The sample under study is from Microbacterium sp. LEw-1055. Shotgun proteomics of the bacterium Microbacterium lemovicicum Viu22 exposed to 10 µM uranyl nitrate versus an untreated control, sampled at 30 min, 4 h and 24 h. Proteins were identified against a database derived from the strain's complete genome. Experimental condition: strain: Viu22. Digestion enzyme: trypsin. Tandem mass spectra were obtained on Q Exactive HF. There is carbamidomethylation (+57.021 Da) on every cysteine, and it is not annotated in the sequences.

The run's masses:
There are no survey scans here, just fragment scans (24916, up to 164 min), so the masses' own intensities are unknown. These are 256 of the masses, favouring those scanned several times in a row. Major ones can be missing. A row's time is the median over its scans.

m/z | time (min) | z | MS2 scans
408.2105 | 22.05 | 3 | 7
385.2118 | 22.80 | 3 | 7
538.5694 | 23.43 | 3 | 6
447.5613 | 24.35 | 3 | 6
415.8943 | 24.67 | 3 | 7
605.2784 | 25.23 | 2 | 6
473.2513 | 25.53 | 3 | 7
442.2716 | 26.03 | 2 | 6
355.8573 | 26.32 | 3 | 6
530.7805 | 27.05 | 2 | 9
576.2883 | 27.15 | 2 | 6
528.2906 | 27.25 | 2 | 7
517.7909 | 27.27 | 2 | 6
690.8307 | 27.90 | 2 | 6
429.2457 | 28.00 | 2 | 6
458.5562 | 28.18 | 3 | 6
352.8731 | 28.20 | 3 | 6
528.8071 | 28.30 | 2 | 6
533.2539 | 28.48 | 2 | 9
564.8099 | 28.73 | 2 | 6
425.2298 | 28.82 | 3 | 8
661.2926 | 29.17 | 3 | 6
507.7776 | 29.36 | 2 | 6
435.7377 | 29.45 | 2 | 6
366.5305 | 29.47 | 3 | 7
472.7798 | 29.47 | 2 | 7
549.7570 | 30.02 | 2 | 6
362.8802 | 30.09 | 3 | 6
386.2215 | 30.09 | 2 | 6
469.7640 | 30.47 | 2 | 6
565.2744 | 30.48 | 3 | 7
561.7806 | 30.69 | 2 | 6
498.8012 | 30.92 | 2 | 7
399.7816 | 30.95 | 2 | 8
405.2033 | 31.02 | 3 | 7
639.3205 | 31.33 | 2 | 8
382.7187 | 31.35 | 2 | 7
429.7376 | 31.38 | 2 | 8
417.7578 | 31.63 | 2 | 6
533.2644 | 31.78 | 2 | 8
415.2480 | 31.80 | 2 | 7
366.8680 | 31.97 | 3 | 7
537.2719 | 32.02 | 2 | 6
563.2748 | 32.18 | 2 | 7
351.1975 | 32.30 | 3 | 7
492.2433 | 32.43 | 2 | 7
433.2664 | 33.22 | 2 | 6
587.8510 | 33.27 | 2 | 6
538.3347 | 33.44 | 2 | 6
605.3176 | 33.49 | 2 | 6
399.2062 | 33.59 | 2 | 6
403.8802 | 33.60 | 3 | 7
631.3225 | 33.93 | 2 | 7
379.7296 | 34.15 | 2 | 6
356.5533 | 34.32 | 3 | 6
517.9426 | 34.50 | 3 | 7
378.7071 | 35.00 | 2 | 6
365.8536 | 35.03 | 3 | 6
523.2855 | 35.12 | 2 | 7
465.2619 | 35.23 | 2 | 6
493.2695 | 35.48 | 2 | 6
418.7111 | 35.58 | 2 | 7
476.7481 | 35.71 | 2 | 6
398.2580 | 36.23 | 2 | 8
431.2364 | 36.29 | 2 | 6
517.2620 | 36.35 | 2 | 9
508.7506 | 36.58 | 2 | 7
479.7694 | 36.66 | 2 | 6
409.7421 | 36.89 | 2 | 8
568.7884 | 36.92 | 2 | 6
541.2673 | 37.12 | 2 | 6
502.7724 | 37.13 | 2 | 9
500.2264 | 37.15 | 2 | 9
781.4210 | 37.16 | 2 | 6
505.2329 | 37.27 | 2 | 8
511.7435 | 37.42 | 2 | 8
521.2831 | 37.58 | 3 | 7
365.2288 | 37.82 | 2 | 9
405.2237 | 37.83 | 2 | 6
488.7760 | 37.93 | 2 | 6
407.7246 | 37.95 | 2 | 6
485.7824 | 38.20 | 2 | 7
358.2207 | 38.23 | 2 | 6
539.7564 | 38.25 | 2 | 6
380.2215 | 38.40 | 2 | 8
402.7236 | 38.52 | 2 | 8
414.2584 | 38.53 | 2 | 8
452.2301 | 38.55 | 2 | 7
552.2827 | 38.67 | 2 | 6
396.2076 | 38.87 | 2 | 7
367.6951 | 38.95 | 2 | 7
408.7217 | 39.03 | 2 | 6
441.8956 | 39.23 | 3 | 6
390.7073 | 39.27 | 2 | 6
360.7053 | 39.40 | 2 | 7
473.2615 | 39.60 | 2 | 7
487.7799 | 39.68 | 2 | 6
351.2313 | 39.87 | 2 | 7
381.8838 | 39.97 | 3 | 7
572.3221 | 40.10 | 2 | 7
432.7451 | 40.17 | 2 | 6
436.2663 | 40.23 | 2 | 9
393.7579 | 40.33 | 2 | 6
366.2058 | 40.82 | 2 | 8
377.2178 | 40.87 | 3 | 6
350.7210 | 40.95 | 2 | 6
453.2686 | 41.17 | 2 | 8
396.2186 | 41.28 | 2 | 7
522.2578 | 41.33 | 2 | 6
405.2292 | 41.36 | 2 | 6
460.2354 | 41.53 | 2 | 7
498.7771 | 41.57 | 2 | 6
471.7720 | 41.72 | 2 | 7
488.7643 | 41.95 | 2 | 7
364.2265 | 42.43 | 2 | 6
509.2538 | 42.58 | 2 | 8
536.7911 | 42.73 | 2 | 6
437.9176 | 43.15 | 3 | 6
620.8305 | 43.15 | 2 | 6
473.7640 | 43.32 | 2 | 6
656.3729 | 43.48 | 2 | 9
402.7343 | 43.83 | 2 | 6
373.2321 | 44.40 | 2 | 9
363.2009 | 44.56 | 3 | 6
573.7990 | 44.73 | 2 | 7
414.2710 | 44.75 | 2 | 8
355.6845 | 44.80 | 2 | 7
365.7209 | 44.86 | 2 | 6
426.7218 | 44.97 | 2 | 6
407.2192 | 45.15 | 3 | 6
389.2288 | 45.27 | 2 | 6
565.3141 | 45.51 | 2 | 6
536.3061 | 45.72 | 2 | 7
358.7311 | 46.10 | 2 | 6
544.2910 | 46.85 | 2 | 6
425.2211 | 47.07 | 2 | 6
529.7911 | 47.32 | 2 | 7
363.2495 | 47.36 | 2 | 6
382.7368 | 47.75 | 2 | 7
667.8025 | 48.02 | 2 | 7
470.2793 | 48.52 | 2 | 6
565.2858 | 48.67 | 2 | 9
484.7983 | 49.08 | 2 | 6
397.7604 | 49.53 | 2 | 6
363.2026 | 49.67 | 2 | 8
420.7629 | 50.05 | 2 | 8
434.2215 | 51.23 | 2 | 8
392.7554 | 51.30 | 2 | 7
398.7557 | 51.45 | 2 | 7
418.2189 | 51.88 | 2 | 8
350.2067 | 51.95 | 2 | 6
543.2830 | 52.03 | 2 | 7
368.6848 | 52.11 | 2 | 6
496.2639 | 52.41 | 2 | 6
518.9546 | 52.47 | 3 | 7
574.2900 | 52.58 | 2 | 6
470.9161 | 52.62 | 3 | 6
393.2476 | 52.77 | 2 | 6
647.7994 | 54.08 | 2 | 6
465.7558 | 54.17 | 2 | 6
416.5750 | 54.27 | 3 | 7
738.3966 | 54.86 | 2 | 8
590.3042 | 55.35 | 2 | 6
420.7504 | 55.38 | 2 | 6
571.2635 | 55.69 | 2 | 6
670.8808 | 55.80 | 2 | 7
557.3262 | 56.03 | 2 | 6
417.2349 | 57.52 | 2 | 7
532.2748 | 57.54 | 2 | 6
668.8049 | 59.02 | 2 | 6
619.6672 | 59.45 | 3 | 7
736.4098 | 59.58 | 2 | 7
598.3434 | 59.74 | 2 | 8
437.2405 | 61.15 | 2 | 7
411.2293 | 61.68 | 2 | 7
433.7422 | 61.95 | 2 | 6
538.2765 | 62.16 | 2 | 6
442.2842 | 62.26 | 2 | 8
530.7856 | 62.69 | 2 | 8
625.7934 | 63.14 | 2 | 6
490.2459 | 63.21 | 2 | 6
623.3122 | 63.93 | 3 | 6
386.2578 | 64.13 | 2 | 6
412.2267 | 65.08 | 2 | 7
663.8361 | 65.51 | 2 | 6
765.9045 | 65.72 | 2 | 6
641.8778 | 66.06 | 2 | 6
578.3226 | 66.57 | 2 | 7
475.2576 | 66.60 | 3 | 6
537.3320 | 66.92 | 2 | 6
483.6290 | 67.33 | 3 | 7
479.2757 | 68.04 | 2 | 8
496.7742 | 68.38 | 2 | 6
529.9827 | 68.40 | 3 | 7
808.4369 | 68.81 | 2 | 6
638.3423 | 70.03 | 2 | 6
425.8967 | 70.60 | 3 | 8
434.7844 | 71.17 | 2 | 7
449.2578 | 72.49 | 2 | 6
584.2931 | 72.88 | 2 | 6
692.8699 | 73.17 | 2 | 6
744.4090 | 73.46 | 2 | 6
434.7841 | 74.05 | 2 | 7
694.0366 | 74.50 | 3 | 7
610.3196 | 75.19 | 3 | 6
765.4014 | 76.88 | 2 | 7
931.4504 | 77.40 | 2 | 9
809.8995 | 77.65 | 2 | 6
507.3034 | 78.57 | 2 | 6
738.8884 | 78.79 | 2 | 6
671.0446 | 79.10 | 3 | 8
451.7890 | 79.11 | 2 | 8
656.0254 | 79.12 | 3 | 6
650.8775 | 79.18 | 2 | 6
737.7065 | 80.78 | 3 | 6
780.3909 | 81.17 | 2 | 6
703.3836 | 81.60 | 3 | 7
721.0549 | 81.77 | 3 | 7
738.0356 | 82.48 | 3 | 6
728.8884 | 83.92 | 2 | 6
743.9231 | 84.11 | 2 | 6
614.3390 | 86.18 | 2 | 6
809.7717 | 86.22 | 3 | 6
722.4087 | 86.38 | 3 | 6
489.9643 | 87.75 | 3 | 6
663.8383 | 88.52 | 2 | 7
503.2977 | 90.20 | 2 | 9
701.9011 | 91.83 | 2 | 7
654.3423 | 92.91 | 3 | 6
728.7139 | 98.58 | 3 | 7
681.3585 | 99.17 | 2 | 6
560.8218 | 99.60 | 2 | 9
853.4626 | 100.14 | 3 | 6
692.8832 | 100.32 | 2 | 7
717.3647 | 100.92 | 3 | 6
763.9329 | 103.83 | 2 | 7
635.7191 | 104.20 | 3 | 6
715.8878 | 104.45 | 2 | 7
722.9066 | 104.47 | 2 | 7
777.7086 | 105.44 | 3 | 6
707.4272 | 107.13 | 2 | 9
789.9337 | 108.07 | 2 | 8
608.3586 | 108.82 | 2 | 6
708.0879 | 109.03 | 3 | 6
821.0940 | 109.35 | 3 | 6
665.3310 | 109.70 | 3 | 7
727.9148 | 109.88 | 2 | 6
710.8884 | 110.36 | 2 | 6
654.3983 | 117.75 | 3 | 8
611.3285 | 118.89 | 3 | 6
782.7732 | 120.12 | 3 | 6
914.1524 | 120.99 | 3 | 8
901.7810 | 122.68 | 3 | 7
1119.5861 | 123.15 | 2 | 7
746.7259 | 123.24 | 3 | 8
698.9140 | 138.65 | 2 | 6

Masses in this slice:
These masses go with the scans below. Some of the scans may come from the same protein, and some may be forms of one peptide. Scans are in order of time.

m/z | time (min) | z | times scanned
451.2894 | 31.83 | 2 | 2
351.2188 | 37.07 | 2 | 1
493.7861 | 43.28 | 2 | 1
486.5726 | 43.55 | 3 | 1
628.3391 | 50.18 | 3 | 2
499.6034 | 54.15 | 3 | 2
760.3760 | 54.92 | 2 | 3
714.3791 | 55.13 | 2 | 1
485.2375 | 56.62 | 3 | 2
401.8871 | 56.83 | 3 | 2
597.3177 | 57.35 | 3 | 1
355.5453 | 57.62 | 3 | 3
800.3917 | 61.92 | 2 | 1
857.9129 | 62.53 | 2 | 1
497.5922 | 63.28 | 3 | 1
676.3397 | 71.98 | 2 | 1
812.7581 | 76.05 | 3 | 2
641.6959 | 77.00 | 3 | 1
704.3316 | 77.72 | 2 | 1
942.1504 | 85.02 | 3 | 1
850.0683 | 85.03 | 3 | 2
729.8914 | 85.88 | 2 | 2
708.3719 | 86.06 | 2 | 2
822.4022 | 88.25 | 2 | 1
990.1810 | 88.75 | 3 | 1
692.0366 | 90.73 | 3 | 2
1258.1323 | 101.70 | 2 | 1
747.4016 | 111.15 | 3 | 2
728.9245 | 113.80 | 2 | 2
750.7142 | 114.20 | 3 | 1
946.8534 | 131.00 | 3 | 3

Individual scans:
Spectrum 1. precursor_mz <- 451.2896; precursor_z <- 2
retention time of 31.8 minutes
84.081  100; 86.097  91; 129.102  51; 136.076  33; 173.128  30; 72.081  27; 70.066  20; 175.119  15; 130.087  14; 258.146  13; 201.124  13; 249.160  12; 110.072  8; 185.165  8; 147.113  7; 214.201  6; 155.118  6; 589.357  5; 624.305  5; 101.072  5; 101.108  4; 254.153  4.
Assignment: KAISLIEK
Estimated confidence: 75%
Source protein: (S)-3-amino-2-methylpropionate transaminase (NS220_16820, A0A147ESW7, Microbacterium testaceum), if the peptide is right
Fragment assignments: 84.081: K-NH3 immonium | 86.097: L/I immonium | 101.108: a1 | 129.102: y1-H2O | 130.087: y1-NH3 | 147.113: y1 | 258.146: y2-H2O | 589.357: y5

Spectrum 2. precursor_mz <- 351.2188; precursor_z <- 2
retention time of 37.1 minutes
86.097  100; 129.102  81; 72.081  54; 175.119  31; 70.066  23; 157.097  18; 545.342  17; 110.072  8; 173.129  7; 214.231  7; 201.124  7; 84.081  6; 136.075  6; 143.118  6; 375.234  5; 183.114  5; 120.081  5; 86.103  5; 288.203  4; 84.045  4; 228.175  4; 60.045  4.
Assignment: GVAVSLR
Estimated confidence: 65%
Fragment assignments: 60.045: S immonium | 72.081: V immonium | 86.097: L/I immonium | 129.102: a2 | 157.097: b2 | 173.129: internal SL-CO | 175.119: y1 | 183.114: internal SL-H2O | 201.124: internal SL | 288.203: y2 | 375.234: y3 | 545.342: y5

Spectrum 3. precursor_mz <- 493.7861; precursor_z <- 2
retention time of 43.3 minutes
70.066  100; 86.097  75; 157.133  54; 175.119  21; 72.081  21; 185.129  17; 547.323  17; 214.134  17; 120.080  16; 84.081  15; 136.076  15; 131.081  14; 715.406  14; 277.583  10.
Assignment: ALSPASTLAR
Estimated confidence: 90%
Fragment assignments: 70.066: P immonium | 86.097: L/I immonium | 157.133: a2 | 175.119: y1 | 185.129: b2 | 547.323: y5 | 715.406: y7

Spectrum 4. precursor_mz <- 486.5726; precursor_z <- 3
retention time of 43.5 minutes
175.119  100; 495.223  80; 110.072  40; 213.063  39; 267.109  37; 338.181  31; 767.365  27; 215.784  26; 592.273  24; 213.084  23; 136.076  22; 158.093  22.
Assignment: HELDPVTQAEYR
Estimated confidence: 99%
Fragment assignments: 110.072: H immonium | 136.076: Y immonium | 158.093: y1-NH3 | 175.119: y1 | 267.109: b2 | 338.181: y2 | 495.223: b4 | 592.273: b5 | 767.365: y6

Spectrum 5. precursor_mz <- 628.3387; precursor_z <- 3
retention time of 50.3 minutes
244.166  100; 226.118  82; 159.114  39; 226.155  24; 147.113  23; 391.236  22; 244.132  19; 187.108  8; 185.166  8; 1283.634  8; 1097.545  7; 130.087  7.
Assignment: GSVISVGQKEHEQIFPK
Estimated confidence: 90%
Fragment assignments: 130.087: y1-NH3 | 147.113: y1 | 159.114: internal SV-CO | 187.108: internal SV | 226.118: b3-H2O | 226.155: y2-H2O | 244.132: b3 | 244.166: y2 | 391.236: y3

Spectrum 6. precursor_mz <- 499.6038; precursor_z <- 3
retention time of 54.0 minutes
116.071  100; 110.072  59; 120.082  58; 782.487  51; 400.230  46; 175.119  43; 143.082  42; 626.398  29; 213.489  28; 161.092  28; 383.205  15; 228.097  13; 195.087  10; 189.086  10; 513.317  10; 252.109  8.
Assignment: STGAFGGHGVILPQR
Estimated confidence: 90%
Fragment assignments: 110.072: H immonium | 120.082: F immonium | 161.092: a2 | 175.119: y1 | 189.086: b2 | 195.087: internal GH | 228.097: b3-H2O | 252.109: internal GGH | 383.205: y3-NH3 | 400.230: y3 | 513.317: y4 | 626.398: y5 | 782.487: y7

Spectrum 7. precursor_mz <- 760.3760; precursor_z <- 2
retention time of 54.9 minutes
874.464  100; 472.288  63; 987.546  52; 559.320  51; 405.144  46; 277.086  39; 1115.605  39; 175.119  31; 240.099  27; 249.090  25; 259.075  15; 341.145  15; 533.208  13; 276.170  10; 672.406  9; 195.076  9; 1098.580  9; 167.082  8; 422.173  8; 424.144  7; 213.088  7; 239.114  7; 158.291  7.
Assignment: M(+15.99)EQQIDSLSPVTR
Estimated confidence: 99%
Fragment assignments: 175.119: y1 | 213.088: b2-CH4SO | 249.090: a2 | 259.075: b2-H2O | 276.170: y2 | 277.086: b2 | 341.145: b3-CH4SO | 405.144: b3 | 472.288: y4 | 533.208: b4 | 559.320: y5 | 672.406: y6 | 874.464: y8 | 987.546: y9 | 1098.580: y10-NH3 | 1115.605: y10

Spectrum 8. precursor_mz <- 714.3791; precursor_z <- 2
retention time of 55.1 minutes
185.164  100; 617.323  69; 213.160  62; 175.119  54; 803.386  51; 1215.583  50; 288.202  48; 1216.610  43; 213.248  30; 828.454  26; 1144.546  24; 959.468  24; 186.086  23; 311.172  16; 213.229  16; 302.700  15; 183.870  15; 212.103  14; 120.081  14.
Assignment: LVAGGAGVADAEIER
Estimated confidence: 90%
Fragment assignments: 175.119: y1 | 185.164: a2 | 186.086: internal AGG | 213.160: b2 | 617.323: y5 | 803.386: y7 | 959.468: y9 | 1144.546: y12 | 1215.583: y13

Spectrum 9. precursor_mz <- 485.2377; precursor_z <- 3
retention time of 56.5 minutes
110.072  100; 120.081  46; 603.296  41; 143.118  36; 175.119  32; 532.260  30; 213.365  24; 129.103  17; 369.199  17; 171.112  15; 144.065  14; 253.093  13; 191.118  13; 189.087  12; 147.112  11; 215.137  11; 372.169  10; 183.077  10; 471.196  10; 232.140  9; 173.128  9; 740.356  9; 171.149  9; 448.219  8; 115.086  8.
Assignment: (-17.03)-QAVVAFDHAYHGR
Estimated confidence: 99%
Source protein: (S)-3-amino-2-methylpropionate transaminase (NS220_16820, A0A147ESW7, Microbacterium testaceum)
Fragment assignments: 110.072: H immonium | 120.081: F immonium | 143.118: internal AV-CO | 171.112: internal AV | 175.119: y1 | 183.077: b2 | 232.140: y2 | 253.093: internal DH | 369.199: y3 | 471.196: internal AFDH | 532.260: y4 | 603.296: y5 | 740.356: y6

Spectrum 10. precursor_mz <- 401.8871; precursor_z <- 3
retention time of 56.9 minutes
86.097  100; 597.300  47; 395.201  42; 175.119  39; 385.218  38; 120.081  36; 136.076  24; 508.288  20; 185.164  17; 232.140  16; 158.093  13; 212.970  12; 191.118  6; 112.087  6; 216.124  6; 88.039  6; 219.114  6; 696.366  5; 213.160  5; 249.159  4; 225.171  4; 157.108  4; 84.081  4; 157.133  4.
Assignment: RLDPDVLYGR
Estimated confidence: 99%
Source protein: OpcA protein (NS220_03865, A0A147EZU4, Microbacterium testaceum)
Fragment assignments: 86.097: L/I immonium | 88.039: D immonium | 112.087: R-NH3 immonium | 136.076: Y immonium | 157.108: y1-H2O | 158.093: y1-NH3 | 175.119: y1 | 185.164: internal VL-CO | 213.160: internal VL | 232.140: y2 | 385.218: b3 | 395.201: y3 | 508.288: y4 | 597.300: b5 | 696.366: b6

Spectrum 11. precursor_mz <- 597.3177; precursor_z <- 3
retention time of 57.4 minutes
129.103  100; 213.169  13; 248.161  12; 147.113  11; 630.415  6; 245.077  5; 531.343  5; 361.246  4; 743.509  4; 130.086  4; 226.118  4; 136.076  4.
Assignment: MKDEAGGDDKLVAVLTK
Estimated confidence: 90%
Fragment assignments: 129.103: y1-H2O | 130.086: y1-NH3 | 147.113: y1 | 248.161: y2 | 361.246: y3 | 531.343: y5 | 630.415: y6 | 743.509: y7

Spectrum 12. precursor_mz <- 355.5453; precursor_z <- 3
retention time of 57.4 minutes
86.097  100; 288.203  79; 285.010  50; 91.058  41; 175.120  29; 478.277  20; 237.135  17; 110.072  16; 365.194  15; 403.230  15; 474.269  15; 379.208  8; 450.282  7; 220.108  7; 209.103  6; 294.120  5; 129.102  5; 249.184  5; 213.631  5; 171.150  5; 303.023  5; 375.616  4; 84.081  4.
Assignment: VHAGLLADLR
Estimated confidence: 99%
Source protein: Bifunctional purine biosynthesis protein PurH (purH, A0A4Y3QIF2, Microbacterium testaceum)
Fragment assignments: 86.097: L/I immonium | 110.072: H immonium | 175.120: y1 | 209.103: internal HA | 237.135: b2 | 288.203: y2 | 365.194: b4 | 379.208: internal HAGL | 403.230: y3 | 450.282: a5 | 474.269: y4 | 478.277: b5

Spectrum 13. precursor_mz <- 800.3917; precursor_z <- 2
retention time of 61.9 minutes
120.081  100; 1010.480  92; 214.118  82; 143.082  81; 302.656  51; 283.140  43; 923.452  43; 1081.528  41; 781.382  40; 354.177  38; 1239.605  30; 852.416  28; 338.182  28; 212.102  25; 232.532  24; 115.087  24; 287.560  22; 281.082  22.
Assignment: AAAFSAASAASVQEYR
Estimated confidence: 99%
Fragment assignments: 115.087: a2 | 120.081: F immonium | 143.082: b2 | 214.118: b3 | 338.182: y2 | 781.382: y6 | 852.416: y7 | 923.452: y8 | 1010.480: y9 | 1081.528: y10 | 1239.605: y12

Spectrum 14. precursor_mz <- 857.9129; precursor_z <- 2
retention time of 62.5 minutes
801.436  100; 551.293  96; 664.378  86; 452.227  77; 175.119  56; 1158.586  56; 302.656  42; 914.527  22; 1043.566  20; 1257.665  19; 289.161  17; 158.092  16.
Assignment: GGDNGGVDEIHLVYNR
Estimated confidence: 99%
Fragment assignments: 158.092: y1-NH3 | 175.119: y1 | 289.161: y2 | 452.227: y3 | 551.293: y4 | 664.378: y5 | 801.436: y6 | 914.527: y7 | 1043.566: y8 | 1158.586: y9 | 1257.665: y10

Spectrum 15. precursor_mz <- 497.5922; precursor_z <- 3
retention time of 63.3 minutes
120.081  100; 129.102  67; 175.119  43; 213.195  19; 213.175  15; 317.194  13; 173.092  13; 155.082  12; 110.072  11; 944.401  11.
Assignment: ATFYRHQQAAAAR
Estimated confidence: 70%
Source protein: Invertase (NS220_11250, A0A147EW36, Microbacterium testaceum), if the peptide is right
Fragment assignments: 110.072: H immonium | 120.081: F immonium | 155.082: b2-H2O | 173.092: b2 | 175.119: y1 | 317.194: y3

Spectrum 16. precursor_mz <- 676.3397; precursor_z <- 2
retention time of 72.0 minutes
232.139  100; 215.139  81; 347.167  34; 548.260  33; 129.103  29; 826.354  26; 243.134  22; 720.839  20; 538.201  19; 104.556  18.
Assignment: EIVALYDAACAR
Estimated confidence: 75%
Fragment assignments: 215.139: a2 | 243.134: b2 | 548.260: y5 | 826.354: y7

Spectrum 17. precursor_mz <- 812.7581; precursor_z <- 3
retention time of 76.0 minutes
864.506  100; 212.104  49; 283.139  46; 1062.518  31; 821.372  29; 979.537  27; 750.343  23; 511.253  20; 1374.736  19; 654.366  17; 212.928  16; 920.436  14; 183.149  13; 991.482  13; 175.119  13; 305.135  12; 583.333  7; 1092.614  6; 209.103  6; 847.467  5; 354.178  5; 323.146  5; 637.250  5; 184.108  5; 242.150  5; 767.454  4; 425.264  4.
Assignment: HANPCGIAVAAPNALDPIASAHLR
Estimated confidence: 99%
Source protein: Bifunctional purine biosynthesis protein PurH (purH, A0A4Y3QIF2, Microbacterium testaceum)
Fragment assignments: 175.119: y1 | 184.108: internal NP-CO | 209.103: b2 | 212.104: internal NP | 242.150: internal GIA | 283.139: internal ANP | 305.135: b3-H2O | 323.146: b3 | 354.178: internal AAPN | 425.264: y3 | 511.253: internal PNALD | 583.333: y5 | 637.250: b6 | 654.366: y6 | 750.343: b7 | 767.454: y7 | 821.372: b8 | 847.467: y8-NH3 | 864.506: y8 | 920.436: b9 | 979.537: y9 | 991.482: b10 | 1062.518: b11 | 1092.614: y10 | 1374.736: y13

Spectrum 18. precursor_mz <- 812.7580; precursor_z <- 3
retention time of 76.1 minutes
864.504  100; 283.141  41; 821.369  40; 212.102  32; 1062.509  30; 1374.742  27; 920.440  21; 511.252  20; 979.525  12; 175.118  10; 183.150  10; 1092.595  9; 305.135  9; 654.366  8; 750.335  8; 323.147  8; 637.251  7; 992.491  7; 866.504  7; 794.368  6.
The same precursor as scan 17 and at about the same time. Recurring here: scan 17's b9, b11, y1, y6, y8, y9, y10 and y13.
Assignment: HANPCGIAVAAPNALDPIASAHLR
Estimated confidence: 90%
Source protein: Bifunctional purine biosynthesis protein PurH (purH, A0A4Y3QIF2, Microbacterium testaceum)
Fragment assignments: 175.118: y1 | 212.102: internal NP | 283.141: internal ANP | 305.135: b3-H2O | 323.147: b3 | 511.252: internal PNALD | 637.251: b6 | 654.366: y6 | 750.335: b7 | 821.369: b8 | 864.504: y8 | 920.440: b9 | 979.525: y9 | 1062.509: b11 | 1092.595: y10 | 1374.742: y13

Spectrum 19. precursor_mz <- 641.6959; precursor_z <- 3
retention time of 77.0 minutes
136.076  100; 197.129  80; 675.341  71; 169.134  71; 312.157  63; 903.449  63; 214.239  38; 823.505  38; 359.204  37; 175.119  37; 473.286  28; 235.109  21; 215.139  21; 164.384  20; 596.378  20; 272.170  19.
Assignment: KPVTVAVGAPVDLSDLQGR as its M+1 isotope
Estimated confidence: 90%
Fragment assignments: 175.119: y1 | 312.157: internal PVD | 473.286: y4 | 596.378: b6 | 675.341: y6 | 823.505: b9 | 903.449: y8

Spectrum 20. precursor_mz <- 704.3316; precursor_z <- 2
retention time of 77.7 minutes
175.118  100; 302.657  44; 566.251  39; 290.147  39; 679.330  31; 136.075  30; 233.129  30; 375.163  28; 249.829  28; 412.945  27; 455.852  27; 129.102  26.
Assignment: (-17.03)-QDPYNKLFEDR
Estimated confidence: 90%
Source protein: ATP-dependent Clp protease proteolytic subunit (clpP, A0A147EXZ9, Microbacterium testaceum)
Fragment assignments: 136.075: Y immonium | 175.118: y1 | 290.147: y2 | 566.251: y4 | 679.330: y5

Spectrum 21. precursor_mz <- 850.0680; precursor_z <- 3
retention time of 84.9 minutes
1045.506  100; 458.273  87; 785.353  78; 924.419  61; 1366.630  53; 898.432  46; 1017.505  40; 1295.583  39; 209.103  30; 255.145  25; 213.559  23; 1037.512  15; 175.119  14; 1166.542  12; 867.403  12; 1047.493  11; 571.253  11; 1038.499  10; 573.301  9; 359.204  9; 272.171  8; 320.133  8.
Assignment: RGNGGEVDLFHAEEIGYMDVSPR
Estimated confidence: 99%
Fragment assignments: 175.119: y1 | 209.103: internal HA | 255.145: y2-NH3 | 272.171: y2 | 359.204: y3 | 458.273: y4 | 571.253: b6 | 573.301: y5 | 785.353: b8 | 867.403: y7 | 898.432: b9 | 924.419: y8 | 1017.505: a10 | 1037.512: y9 | 1045.506: b10 | 1166.542: y10 | 1295.583: y11 | 1366.630: y12

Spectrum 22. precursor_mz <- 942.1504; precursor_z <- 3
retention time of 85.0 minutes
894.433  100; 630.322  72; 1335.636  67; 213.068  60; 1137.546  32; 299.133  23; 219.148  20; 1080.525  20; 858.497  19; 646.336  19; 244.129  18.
Assignment: TDKTTVLVFVSPSNPTGSVYTPEQTR
Estimated confidence: 90%
Fragment assignments: 244.129: internal DK | 299.133: internal PSN | 630.322: y5 | 646.336: b6 | 858.497: b8 | 894.433: y7 | 1080.525: y9 | 1137.546: y10 | 1335.636: y12

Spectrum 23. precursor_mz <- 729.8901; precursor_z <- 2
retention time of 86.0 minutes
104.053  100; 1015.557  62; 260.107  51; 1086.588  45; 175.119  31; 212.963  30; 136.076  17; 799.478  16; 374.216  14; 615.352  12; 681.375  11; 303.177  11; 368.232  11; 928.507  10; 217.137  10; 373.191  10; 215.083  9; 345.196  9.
Assignment: AGMLASEALQLAQR
Estimated confidence: 99%
Fragment assignments: 104.053: M immonium | 175.119: y1 | 260.107: b3 | 303.177: y2 | 345.196: a4 | 373.191: b4 | 374.216: y3 | 615.352: y5 | 799.478: y7 | 1015.557: y9 | 1086.588: y10

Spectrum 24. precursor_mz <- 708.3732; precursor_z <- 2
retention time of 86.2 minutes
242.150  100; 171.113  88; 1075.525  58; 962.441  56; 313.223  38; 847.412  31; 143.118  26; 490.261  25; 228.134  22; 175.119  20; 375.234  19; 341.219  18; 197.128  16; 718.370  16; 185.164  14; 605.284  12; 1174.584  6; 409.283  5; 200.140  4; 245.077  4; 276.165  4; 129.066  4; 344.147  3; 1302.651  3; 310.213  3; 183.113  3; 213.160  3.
Assignment: IGAVIDELDDVTR
Estimated confidence: 99%
Fragment assignments: 129.066: internal GA | 143.118: a2 | 171.113: b2 | 175.119: y1 | 185.164: internal VI-CO | 213.160: internal VI | 228.134: internal GAV | 242.150: b3 | 245.077: internal DE | 276.165: y2 | 313.223: a4 | 341.219: b4 | 344.147: internal LDD | 375.234: y3 | 490.261: y4 | 605.284: y5 | 718.370: y6 | 847.412: y7 | 962.441: y8 | 1075.525: y9 | 1174.584: y10 | 1302.651: y12

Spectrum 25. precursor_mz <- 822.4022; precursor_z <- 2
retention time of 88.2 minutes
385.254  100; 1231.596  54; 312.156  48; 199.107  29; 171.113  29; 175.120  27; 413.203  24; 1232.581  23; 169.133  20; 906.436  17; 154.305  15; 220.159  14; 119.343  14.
Assignment: TPVDPDISFGDDPLR
Estimated confidence: 90%
Fragment assignments: 171.113: a2 | 175.120: y1 | 199.107: b2 | 312.156: internal PVD | 385.254: y3 | 413.203: b4 | 906.436: y8 | 1231.596: y11

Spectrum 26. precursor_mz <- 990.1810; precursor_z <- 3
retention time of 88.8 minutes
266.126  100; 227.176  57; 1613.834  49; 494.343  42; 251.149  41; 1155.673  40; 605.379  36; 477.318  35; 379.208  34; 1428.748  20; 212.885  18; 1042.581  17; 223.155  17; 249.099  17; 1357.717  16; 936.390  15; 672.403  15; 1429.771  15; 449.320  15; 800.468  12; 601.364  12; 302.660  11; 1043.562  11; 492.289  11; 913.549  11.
Assignment: ILIHQPAMGEAGHGQASDIEIQAAEILR
Estimated confidence: 90%
Source protein: ATP-dependent Clp protease proteolytic subunit (clpP, A0A147EXZ9, Microbacterium testaceum)
Fragment assignments: 223.155: internal IH-CO | 227.176: b2 | 251.149: internal IH | 266.126: internal HQ | 379.208: internal IHQ | 449.320: a4 | 477.318: b4 | 492.289: internal LIHQ | 601.364: y5 | 605.379: b5 | 672.403: y6 | 800.468: y7 | 913.549: y8 | 1042.581: y9 | 1155.673: y10 | 1357.717: y12 | 1428.748: y13 | 1613.834: y15

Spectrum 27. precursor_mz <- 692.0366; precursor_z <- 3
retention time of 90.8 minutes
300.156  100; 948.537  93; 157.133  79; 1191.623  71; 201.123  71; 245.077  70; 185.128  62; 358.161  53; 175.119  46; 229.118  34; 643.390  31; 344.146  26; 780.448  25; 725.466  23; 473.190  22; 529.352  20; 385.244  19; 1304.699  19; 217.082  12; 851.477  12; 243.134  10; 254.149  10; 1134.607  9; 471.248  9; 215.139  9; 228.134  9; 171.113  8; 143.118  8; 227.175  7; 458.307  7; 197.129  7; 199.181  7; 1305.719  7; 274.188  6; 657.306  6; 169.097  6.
Assignment: LADIDELLGGEPAHNAAIVR
Estimated confidence: 99%
Fragment assignments: 143.118: internal LG-CO | 157.133: a2 | 169.097: internal PA | 171.113: internal LG | 175.119: y1 | 185.128: b2 | 199.181: internal LL-CO | 201.123: internal DI-CO | 215.139: internal EL-CO | 217.082: internal DE-CO | 227.175: internal LL | 228.134: internal LGG | 229.118: internal DI | 243.134: internal EL | 245.077: internal DE | 274.188: y2 | 300.156: b3 | 344.146: internal DID | 358.161: internal IDE | 458.307: y4 | 471.248: internal IDEL | 473.190: internal DIDE | 529.352: y5 | 643.390: y6 | 657.306: b6 | 780.448: y7 | 851.477: y8 | 948.537: y9 | 1134.607: y11 | 1191.623: y12 | 1304.699: y13

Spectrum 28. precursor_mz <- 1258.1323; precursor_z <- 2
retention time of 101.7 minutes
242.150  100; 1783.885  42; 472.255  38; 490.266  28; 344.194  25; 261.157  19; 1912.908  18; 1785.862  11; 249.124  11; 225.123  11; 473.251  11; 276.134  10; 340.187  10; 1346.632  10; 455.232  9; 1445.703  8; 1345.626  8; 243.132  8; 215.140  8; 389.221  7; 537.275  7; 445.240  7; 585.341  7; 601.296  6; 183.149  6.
Assignment: IQFTIEPLEVTADKTYEFENK
Estimated confidence: 90%
Fragment assignments: 215.140: internal TI | 225.123: b2-NH3 | 242.150: b2 | 249.124: internal FT | 261.157: y2 | 276.134: internal QF | 340.187: internal IEP | 389.221: b3 | 472.255: b4-H2O | 490.266: b4 | 537.275: y4 | 585.341: b5-H2O | 1345.626: y11 | 1346.632: y11 M+1 | 1783.885: y15 | 1912.908: y16

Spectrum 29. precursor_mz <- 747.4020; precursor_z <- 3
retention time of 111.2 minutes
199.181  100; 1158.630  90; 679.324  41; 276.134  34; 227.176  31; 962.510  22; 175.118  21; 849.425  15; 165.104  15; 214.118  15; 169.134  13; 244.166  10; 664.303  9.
Assignment: IIFQLNDTHPVIAVPEFMR
Estimated confidence: 90%
Fragment assignments: 175.118: y1 | 199.181: a2 | 227.176: b2 | 276.134: internal FQ | 679.324: y5 | 849.425: y7 | 962.510: y8 | 1158.630: y10

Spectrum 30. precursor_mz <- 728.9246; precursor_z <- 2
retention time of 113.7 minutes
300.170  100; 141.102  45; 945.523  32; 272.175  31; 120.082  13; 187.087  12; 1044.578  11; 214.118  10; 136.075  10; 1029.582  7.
Assignment: LWIVPSELTSALK
Estimated confidence: 90%
Fragment assignments: 272.175: a2 | 300.170: b2 | 945.523: y9 | 1044.578: y10

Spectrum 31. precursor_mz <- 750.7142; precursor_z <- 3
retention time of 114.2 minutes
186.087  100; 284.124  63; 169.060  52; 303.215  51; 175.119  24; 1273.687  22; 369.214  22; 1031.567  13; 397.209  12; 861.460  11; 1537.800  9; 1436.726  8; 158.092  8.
Assignment: GQMPADITYEIAVQMLADKR
Estimated confidence: 90%
Fragment assignments: 158.092: a2 | 169.060: b2-NH3 | 175.119: y1 | 186.087: b2 | 284.124: internal PAD | 303.215: y2 | 397.209: internal PADI | 861.460: y7 | 1031.567: y9 | 1273.687: y11 | 1537.800: y13

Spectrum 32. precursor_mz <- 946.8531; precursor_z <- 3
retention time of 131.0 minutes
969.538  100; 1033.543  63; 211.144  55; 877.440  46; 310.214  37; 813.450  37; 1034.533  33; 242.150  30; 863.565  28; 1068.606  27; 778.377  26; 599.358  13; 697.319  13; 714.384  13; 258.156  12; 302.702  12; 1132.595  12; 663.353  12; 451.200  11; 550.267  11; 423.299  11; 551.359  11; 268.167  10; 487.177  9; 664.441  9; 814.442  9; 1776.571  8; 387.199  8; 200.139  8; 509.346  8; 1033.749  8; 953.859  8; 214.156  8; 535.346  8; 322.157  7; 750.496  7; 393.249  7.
Assignment: AKPLVIQLPIGAENDFVGVVDLVEM(+15.99)R
Estimated confidence: 90%
Fragment assignments: 200.139: b2 | 242.150: internal IGA | 258.156: y2-CH4SO | 268.167: internal PIG | 310.214: internal PLV | 322.157: y2 | 387.199: y3-CH4SO | 393.249: b4-NH3 | 423.299: internal PLVI | 451.200: y3 | 509.346: b5 | 550.267: y4 | 551.359: internal PLVIQ | 663.353: y5 | 664.441: internal PLVIQL | 714.384: y6-CH4SO | 750.496: b7 | 778.377: y6 | 813.450: y7-CH4SO | 863.565: b8 | 877.440: y7 | 969.538: y9-CH4SO | 1033.543: y9 | 1068.606: y10-CH4SO | 1132.595: y10

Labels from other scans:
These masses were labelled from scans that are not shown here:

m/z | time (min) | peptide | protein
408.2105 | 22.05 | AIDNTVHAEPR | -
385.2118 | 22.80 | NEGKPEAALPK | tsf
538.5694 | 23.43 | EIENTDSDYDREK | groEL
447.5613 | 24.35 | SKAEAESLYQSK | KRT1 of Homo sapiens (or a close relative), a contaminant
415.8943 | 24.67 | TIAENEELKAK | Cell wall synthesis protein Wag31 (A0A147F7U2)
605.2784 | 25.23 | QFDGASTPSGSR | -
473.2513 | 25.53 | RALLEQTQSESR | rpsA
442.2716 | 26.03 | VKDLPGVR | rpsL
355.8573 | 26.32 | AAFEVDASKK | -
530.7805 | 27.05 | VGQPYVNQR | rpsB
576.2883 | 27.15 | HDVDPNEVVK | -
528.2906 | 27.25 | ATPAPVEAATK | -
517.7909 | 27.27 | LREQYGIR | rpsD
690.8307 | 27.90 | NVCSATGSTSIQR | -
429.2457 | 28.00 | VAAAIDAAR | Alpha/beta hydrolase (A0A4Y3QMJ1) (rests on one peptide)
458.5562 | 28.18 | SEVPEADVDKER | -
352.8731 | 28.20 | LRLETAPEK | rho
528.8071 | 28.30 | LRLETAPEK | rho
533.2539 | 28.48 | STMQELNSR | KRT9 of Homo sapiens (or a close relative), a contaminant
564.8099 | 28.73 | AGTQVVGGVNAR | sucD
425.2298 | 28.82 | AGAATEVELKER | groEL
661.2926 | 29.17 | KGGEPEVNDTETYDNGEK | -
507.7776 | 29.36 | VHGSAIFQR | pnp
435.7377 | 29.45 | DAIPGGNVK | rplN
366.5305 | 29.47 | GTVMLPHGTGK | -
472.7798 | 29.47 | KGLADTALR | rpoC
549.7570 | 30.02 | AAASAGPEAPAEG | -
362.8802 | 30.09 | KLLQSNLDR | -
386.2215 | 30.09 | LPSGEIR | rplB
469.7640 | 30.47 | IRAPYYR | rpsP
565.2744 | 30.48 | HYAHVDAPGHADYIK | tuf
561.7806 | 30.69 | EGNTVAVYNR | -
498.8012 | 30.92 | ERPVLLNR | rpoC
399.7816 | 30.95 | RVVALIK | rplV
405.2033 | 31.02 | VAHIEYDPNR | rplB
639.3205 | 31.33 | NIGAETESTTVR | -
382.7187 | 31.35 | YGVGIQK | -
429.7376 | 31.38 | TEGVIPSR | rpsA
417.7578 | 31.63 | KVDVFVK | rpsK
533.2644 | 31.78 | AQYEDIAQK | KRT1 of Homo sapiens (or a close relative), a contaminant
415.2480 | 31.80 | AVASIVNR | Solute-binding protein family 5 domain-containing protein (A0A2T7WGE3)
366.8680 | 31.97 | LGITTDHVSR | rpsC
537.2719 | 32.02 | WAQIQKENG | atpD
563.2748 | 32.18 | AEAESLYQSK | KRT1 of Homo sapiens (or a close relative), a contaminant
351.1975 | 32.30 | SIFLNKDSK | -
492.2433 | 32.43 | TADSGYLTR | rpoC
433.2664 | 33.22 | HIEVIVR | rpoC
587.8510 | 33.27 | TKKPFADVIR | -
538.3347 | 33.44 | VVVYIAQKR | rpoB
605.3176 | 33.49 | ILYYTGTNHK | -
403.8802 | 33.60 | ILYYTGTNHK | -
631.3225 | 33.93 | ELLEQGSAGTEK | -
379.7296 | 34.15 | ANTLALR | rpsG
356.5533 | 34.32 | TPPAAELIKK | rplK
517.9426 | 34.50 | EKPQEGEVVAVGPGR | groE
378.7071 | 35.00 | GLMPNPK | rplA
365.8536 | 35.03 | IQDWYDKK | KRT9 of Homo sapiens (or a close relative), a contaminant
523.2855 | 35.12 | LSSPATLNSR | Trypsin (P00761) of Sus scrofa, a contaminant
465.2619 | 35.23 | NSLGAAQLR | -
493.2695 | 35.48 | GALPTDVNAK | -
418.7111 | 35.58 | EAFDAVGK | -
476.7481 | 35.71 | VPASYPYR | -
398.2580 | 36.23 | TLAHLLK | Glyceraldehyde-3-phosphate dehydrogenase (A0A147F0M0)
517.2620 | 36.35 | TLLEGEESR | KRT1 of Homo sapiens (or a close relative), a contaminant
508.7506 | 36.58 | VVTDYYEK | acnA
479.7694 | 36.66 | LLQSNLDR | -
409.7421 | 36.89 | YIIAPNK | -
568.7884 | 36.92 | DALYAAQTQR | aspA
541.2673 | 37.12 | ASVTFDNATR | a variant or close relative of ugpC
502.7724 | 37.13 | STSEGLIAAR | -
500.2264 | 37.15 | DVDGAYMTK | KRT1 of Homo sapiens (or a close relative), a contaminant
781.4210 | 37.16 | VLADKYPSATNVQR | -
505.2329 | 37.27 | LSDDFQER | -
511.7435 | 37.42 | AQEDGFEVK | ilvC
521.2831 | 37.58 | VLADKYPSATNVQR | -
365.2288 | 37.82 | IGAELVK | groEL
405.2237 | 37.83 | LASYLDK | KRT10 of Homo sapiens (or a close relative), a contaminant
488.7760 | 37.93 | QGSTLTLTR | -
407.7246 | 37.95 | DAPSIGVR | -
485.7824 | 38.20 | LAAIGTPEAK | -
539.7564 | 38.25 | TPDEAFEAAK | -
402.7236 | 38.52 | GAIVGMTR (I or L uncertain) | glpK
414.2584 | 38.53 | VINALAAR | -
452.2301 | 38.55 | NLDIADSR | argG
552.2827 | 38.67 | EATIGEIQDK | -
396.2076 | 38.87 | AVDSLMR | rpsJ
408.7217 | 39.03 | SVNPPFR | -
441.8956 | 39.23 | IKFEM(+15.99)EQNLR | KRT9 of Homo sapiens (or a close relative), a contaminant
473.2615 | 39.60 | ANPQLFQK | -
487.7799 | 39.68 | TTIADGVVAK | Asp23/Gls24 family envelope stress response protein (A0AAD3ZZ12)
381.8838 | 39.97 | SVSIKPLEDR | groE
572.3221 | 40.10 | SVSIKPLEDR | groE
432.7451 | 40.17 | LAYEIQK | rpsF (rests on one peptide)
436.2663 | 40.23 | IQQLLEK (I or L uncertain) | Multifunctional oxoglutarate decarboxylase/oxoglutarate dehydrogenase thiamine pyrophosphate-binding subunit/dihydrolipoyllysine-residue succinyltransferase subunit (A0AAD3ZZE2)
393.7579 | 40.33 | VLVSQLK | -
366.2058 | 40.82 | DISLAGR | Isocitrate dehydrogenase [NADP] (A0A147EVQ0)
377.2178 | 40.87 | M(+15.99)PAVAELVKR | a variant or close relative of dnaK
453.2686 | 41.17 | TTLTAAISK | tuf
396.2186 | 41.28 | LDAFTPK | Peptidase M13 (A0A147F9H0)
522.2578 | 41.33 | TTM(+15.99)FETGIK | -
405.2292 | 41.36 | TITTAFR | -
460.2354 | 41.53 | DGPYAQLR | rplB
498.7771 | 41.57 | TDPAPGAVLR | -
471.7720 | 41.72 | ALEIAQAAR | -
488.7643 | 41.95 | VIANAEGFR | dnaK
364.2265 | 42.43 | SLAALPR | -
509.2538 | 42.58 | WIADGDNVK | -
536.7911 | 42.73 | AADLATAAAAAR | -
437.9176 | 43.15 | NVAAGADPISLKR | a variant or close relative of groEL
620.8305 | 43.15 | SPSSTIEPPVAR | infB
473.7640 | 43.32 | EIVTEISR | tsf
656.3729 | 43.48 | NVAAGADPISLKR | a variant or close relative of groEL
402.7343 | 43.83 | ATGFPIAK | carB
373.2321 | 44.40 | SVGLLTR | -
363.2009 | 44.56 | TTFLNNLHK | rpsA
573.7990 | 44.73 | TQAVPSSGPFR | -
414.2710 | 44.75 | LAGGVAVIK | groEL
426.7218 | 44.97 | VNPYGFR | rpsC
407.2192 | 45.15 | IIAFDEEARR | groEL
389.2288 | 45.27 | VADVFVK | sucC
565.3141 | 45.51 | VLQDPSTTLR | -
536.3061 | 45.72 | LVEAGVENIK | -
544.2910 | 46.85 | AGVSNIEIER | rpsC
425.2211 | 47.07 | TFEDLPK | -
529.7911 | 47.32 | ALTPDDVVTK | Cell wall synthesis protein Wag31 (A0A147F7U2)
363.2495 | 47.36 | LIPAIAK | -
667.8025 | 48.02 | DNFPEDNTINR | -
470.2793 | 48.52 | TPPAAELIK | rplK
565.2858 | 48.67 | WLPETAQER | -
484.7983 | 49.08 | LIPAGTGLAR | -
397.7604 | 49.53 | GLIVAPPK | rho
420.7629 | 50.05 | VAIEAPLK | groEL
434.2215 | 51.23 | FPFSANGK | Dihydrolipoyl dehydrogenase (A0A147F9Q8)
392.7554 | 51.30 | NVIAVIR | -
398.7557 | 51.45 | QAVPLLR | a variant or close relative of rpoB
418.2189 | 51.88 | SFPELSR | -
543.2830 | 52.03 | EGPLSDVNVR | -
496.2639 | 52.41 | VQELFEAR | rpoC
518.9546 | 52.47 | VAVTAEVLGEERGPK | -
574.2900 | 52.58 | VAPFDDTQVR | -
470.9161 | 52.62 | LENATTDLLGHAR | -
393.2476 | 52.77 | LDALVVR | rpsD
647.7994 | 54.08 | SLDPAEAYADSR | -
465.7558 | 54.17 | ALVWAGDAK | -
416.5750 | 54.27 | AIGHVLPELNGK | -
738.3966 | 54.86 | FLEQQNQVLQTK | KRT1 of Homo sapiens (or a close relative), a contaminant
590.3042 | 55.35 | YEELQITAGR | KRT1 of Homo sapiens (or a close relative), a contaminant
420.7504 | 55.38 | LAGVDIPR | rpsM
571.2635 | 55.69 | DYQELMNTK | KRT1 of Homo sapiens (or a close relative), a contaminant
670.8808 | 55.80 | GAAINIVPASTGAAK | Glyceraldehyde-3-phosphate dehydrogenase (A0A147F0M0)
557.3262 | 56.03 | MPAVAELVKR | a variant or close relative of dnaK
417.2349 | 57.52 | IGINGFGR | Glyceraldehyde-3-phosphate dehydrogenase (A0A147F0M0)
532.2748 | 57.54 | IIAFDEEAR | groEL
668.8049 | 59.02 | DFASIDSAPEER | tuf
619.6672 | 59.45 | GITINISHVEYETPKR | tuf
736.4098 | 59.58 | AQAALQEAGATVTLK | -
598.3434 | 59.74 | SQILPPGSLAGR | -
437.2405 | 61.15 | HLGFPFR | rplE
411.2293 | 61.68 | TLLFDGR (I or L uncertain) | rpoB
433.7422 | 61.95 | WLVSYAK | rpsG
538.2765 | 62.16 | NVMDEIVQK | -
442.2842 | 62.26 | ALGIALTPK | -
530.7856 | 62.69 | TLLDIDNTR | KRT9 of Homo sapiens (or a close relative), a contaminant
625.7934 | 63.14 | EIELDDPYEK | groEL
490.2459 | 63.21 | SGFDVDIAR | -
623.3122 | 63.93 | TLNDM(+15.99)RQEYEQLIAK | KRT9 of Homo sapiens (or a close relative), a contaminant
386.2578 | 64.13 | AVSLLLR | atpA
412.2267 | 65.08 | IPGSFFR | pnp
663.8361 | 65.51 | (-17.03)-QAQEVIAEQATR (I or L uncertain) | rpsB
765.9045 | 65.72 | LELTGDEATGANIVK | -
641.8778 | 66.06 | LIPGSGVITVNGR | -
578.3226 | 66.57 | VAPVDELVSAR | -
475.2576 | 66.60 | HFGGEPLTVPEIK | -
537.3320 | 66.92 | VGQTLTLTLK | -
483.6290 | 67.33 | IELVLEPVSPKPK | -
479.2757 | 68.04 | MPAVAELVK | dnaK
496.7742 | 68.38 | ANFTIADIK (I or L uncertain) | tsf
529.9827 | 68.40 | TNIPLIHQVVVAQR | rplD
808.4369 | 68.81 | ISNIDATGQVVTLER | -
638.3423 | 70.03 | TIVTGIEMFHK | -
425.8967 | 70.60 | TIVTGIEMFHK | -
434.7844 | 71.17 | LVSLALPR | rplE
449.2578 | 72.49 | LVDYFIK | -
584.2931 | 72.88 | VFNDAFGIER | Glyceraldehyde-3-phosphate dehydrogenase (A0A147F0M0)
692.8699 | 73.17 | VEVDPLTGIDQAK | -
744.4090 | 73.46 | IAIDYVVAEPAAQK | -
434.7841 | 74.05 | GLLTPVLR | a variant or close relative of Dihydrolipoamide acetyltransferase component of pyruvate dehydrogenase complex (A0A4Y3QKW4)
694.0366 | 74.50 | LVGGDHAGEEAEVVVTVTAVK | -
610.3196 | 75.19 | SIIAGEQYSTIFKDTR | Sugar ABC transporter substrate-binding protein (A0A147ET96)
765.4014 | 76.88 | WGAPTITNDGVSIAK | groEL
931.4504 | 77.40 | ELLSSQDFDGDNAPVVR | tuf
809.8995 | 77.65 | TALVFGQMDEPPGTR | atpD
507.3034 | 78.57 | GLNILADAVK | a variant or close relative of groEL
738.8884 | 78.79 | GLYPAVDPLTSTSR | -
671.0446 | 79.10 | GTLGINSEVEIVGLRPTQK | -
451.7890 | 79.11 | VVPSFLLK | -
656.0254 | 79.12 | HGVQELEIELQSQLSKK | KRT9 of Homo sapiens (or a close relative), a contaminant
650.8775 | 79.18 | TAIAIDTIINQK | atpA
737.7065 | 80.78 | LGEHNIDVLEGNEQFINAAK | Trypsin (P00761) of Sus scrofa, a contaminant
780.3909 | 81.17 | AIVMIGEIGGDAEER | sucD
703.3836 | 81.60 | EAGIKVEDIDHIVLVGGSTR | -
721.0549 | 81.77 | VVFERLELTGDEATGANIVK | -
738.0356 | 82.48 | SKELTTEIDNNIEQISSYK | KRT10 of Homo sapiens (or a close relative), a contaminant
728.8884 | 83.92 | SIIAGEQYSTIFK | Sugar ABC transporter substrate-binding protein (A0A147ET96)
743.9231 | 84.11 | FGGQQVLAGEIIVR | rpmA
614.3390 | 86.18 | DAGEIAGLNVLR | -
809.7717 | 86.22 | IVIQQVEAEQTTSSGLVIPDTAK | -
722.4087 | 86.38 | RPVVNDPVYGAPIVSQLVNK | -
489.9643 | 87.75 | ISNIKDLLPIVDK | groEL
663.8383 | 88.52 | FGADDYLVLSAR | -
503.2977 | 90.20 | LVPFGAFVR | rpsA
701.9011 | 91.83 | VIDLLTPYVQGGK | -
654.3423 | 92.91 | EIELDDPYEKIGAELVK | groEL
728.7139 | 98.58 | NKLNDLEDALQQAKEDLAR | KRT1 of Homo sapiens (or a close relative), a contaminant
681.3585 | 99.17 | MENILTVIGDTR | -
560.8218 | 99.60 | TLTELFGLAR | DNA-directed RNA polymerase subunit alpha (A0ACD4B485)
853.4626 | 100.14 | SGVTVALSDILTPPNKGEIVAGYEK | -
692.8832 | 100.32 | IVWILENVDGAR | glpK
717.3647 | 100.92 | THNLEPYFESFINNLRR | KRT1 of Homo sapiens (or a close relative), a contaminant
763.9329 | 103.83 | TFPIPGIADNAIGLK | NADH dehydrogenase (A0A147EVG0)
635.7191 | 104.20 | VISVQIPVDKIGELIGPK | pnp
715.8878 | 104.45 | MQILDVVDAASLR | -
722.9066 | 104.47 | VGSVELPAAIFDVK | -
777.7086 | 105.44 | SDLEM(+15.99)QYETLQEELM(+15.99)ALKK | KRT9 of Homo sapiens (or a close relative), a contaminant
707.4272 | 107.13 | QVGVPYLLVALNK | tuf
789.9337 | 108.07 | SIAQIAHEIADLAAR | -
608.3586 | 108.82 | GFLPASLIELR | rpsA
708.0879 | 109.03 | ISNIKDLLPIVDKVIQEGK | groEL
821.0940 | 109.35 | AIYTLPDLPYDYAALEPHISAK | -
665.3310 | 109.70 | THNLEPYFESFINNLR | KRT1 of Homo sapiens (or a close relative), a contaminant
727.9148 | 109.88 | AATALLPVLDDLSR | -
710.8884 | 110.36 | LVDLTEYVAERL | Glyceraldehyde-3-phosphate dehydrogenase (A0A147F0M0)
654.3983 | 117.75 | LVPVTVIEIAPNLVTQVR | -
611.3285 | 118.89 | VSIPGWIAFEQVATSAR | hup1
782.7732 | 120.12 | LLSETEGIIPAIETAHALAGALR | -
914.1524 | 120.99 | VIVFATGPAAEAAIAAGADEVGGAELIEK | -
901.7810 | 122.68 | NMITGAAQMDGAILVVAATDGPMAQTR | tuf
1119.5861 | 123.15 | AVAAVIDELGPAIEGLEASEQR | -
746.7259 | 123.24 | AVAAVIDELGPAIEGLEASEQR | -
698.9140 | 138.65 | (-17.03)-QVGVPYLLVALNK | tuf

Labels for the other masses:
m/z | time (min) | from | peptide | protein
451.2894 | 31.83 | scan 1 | KAISLIEK (uncertain) | (S)-3-amino-2-methylpropionate transaminase (A0A147ESW7), if the peptide is right
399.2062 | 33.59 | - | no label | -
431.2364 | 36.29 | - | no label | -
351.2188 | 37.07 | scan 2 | GVAVSLR (uncertain) | -
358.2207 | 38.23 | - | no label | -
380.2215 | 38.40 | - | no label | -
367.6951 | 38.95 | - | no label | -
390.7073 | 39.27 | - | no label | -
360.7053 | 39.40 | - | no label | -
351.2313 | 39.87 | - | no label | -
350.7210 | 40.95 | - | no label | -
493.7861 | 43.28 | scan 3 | ALSPASTLAR | -
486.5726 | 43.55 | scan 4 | HELDPVTQAEYR | -
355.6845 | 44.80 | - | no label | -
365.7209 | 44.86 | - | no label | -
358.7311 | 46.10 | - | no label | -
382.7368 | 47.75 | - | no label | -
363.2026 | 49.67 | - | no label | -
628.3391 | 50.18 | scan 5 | GSVISVGQKEHEQIFPK | -
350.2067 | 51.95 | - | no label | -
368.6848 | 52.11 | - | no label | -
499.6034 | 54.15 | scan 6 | STGAFGGHGVILPQR | -
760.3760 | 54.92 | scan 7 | M(+15.99)EQQIDSLSPVTR | -
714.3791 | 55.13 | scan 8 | LVAGGAGVADAEIER | -
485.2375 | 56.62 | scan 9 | (-17.03)-QAVVAFDHAYHGR | (S)-3-amino-2-methylpropionate transaminase (A0A147ESW7)
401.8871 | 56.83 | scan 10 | RLDPDVLYGR | OpcA protein (A0A147EZU4)
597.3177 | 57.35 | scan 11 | MKDEAGGDDKLVAVLTK | -
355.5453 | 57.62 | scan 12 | VHAGLLADLR | purH
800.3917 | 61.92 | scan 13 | AAAFSAASAASVQEYR | -
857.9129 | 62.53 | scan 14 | GGDNGGVDEIHLVYNR | -
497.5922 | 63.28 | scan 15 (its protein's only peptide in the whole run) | ATFYRHQQAAAAR (uncertain) | Invertase (A0A147EW36), if the peptide is right (rests on one peptide)
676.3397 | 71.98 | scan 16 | EIVALYDAACAR (uncertain) | -
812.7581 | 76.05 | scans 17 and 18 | HANPCGIAVAAPNALDPIASAHLR | purH
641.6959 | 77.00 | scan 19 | KPVTVAVGAPVDLSDLQGR as its M+1 isotope | -
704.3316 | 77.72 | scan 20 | (-17.03)-QDPYNKLFEDR | clpP
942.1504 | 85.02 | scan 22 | TDKTTVLVFVSPSNPTGSVYTPEQTR | -
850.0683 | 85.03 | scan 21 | RGNGGEVDLFHAEEIGYMDVSPR | -
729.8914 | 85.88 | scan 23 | AGMLASEALQLAQR | -
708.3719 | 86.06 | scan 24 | IGAVIDELDDVTR | -
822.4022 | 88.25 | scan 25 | TPVDPDISFGDDPLR | -
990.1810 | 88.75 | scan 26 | ILIHQPAMGEAGHGQASDIEIQAAEILR | clpP
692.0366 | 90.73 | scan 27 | LADIDELLGGEPAHNAAIVR | -
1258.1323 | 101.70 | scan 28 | IQFTIEPLEVTADKTYEFENK | -
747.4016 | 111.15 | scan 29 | IIFQLNDTHPVIAVPEFMR | -
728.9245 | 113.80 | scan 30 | LWIVPSELTSALK | -
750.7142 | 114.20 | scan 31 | GQMPADITYEIAVQMLADKR | -
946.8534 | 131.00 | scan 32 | AKPLVIQLPIGAENDFVGVVDLVEM(+15.99)R | -

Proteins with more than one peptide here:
- Scans 12, 17 and 18: 2 peptides of Bifunctional purine biosynthesis protein PurH (purH, A0A4Y3QIF2, Microbacterium testaceum). These scans cover residues 87-96 and 291-314 of its 536 residues.
- Scans 20 and 26: 2 peptides of ATP-dependent Clp protease proteolytic subunit (clpP, A0A147EXZ9, Microbacterium testaceum). These scans cover residues 34-44 and 136-163 of its 220 residues.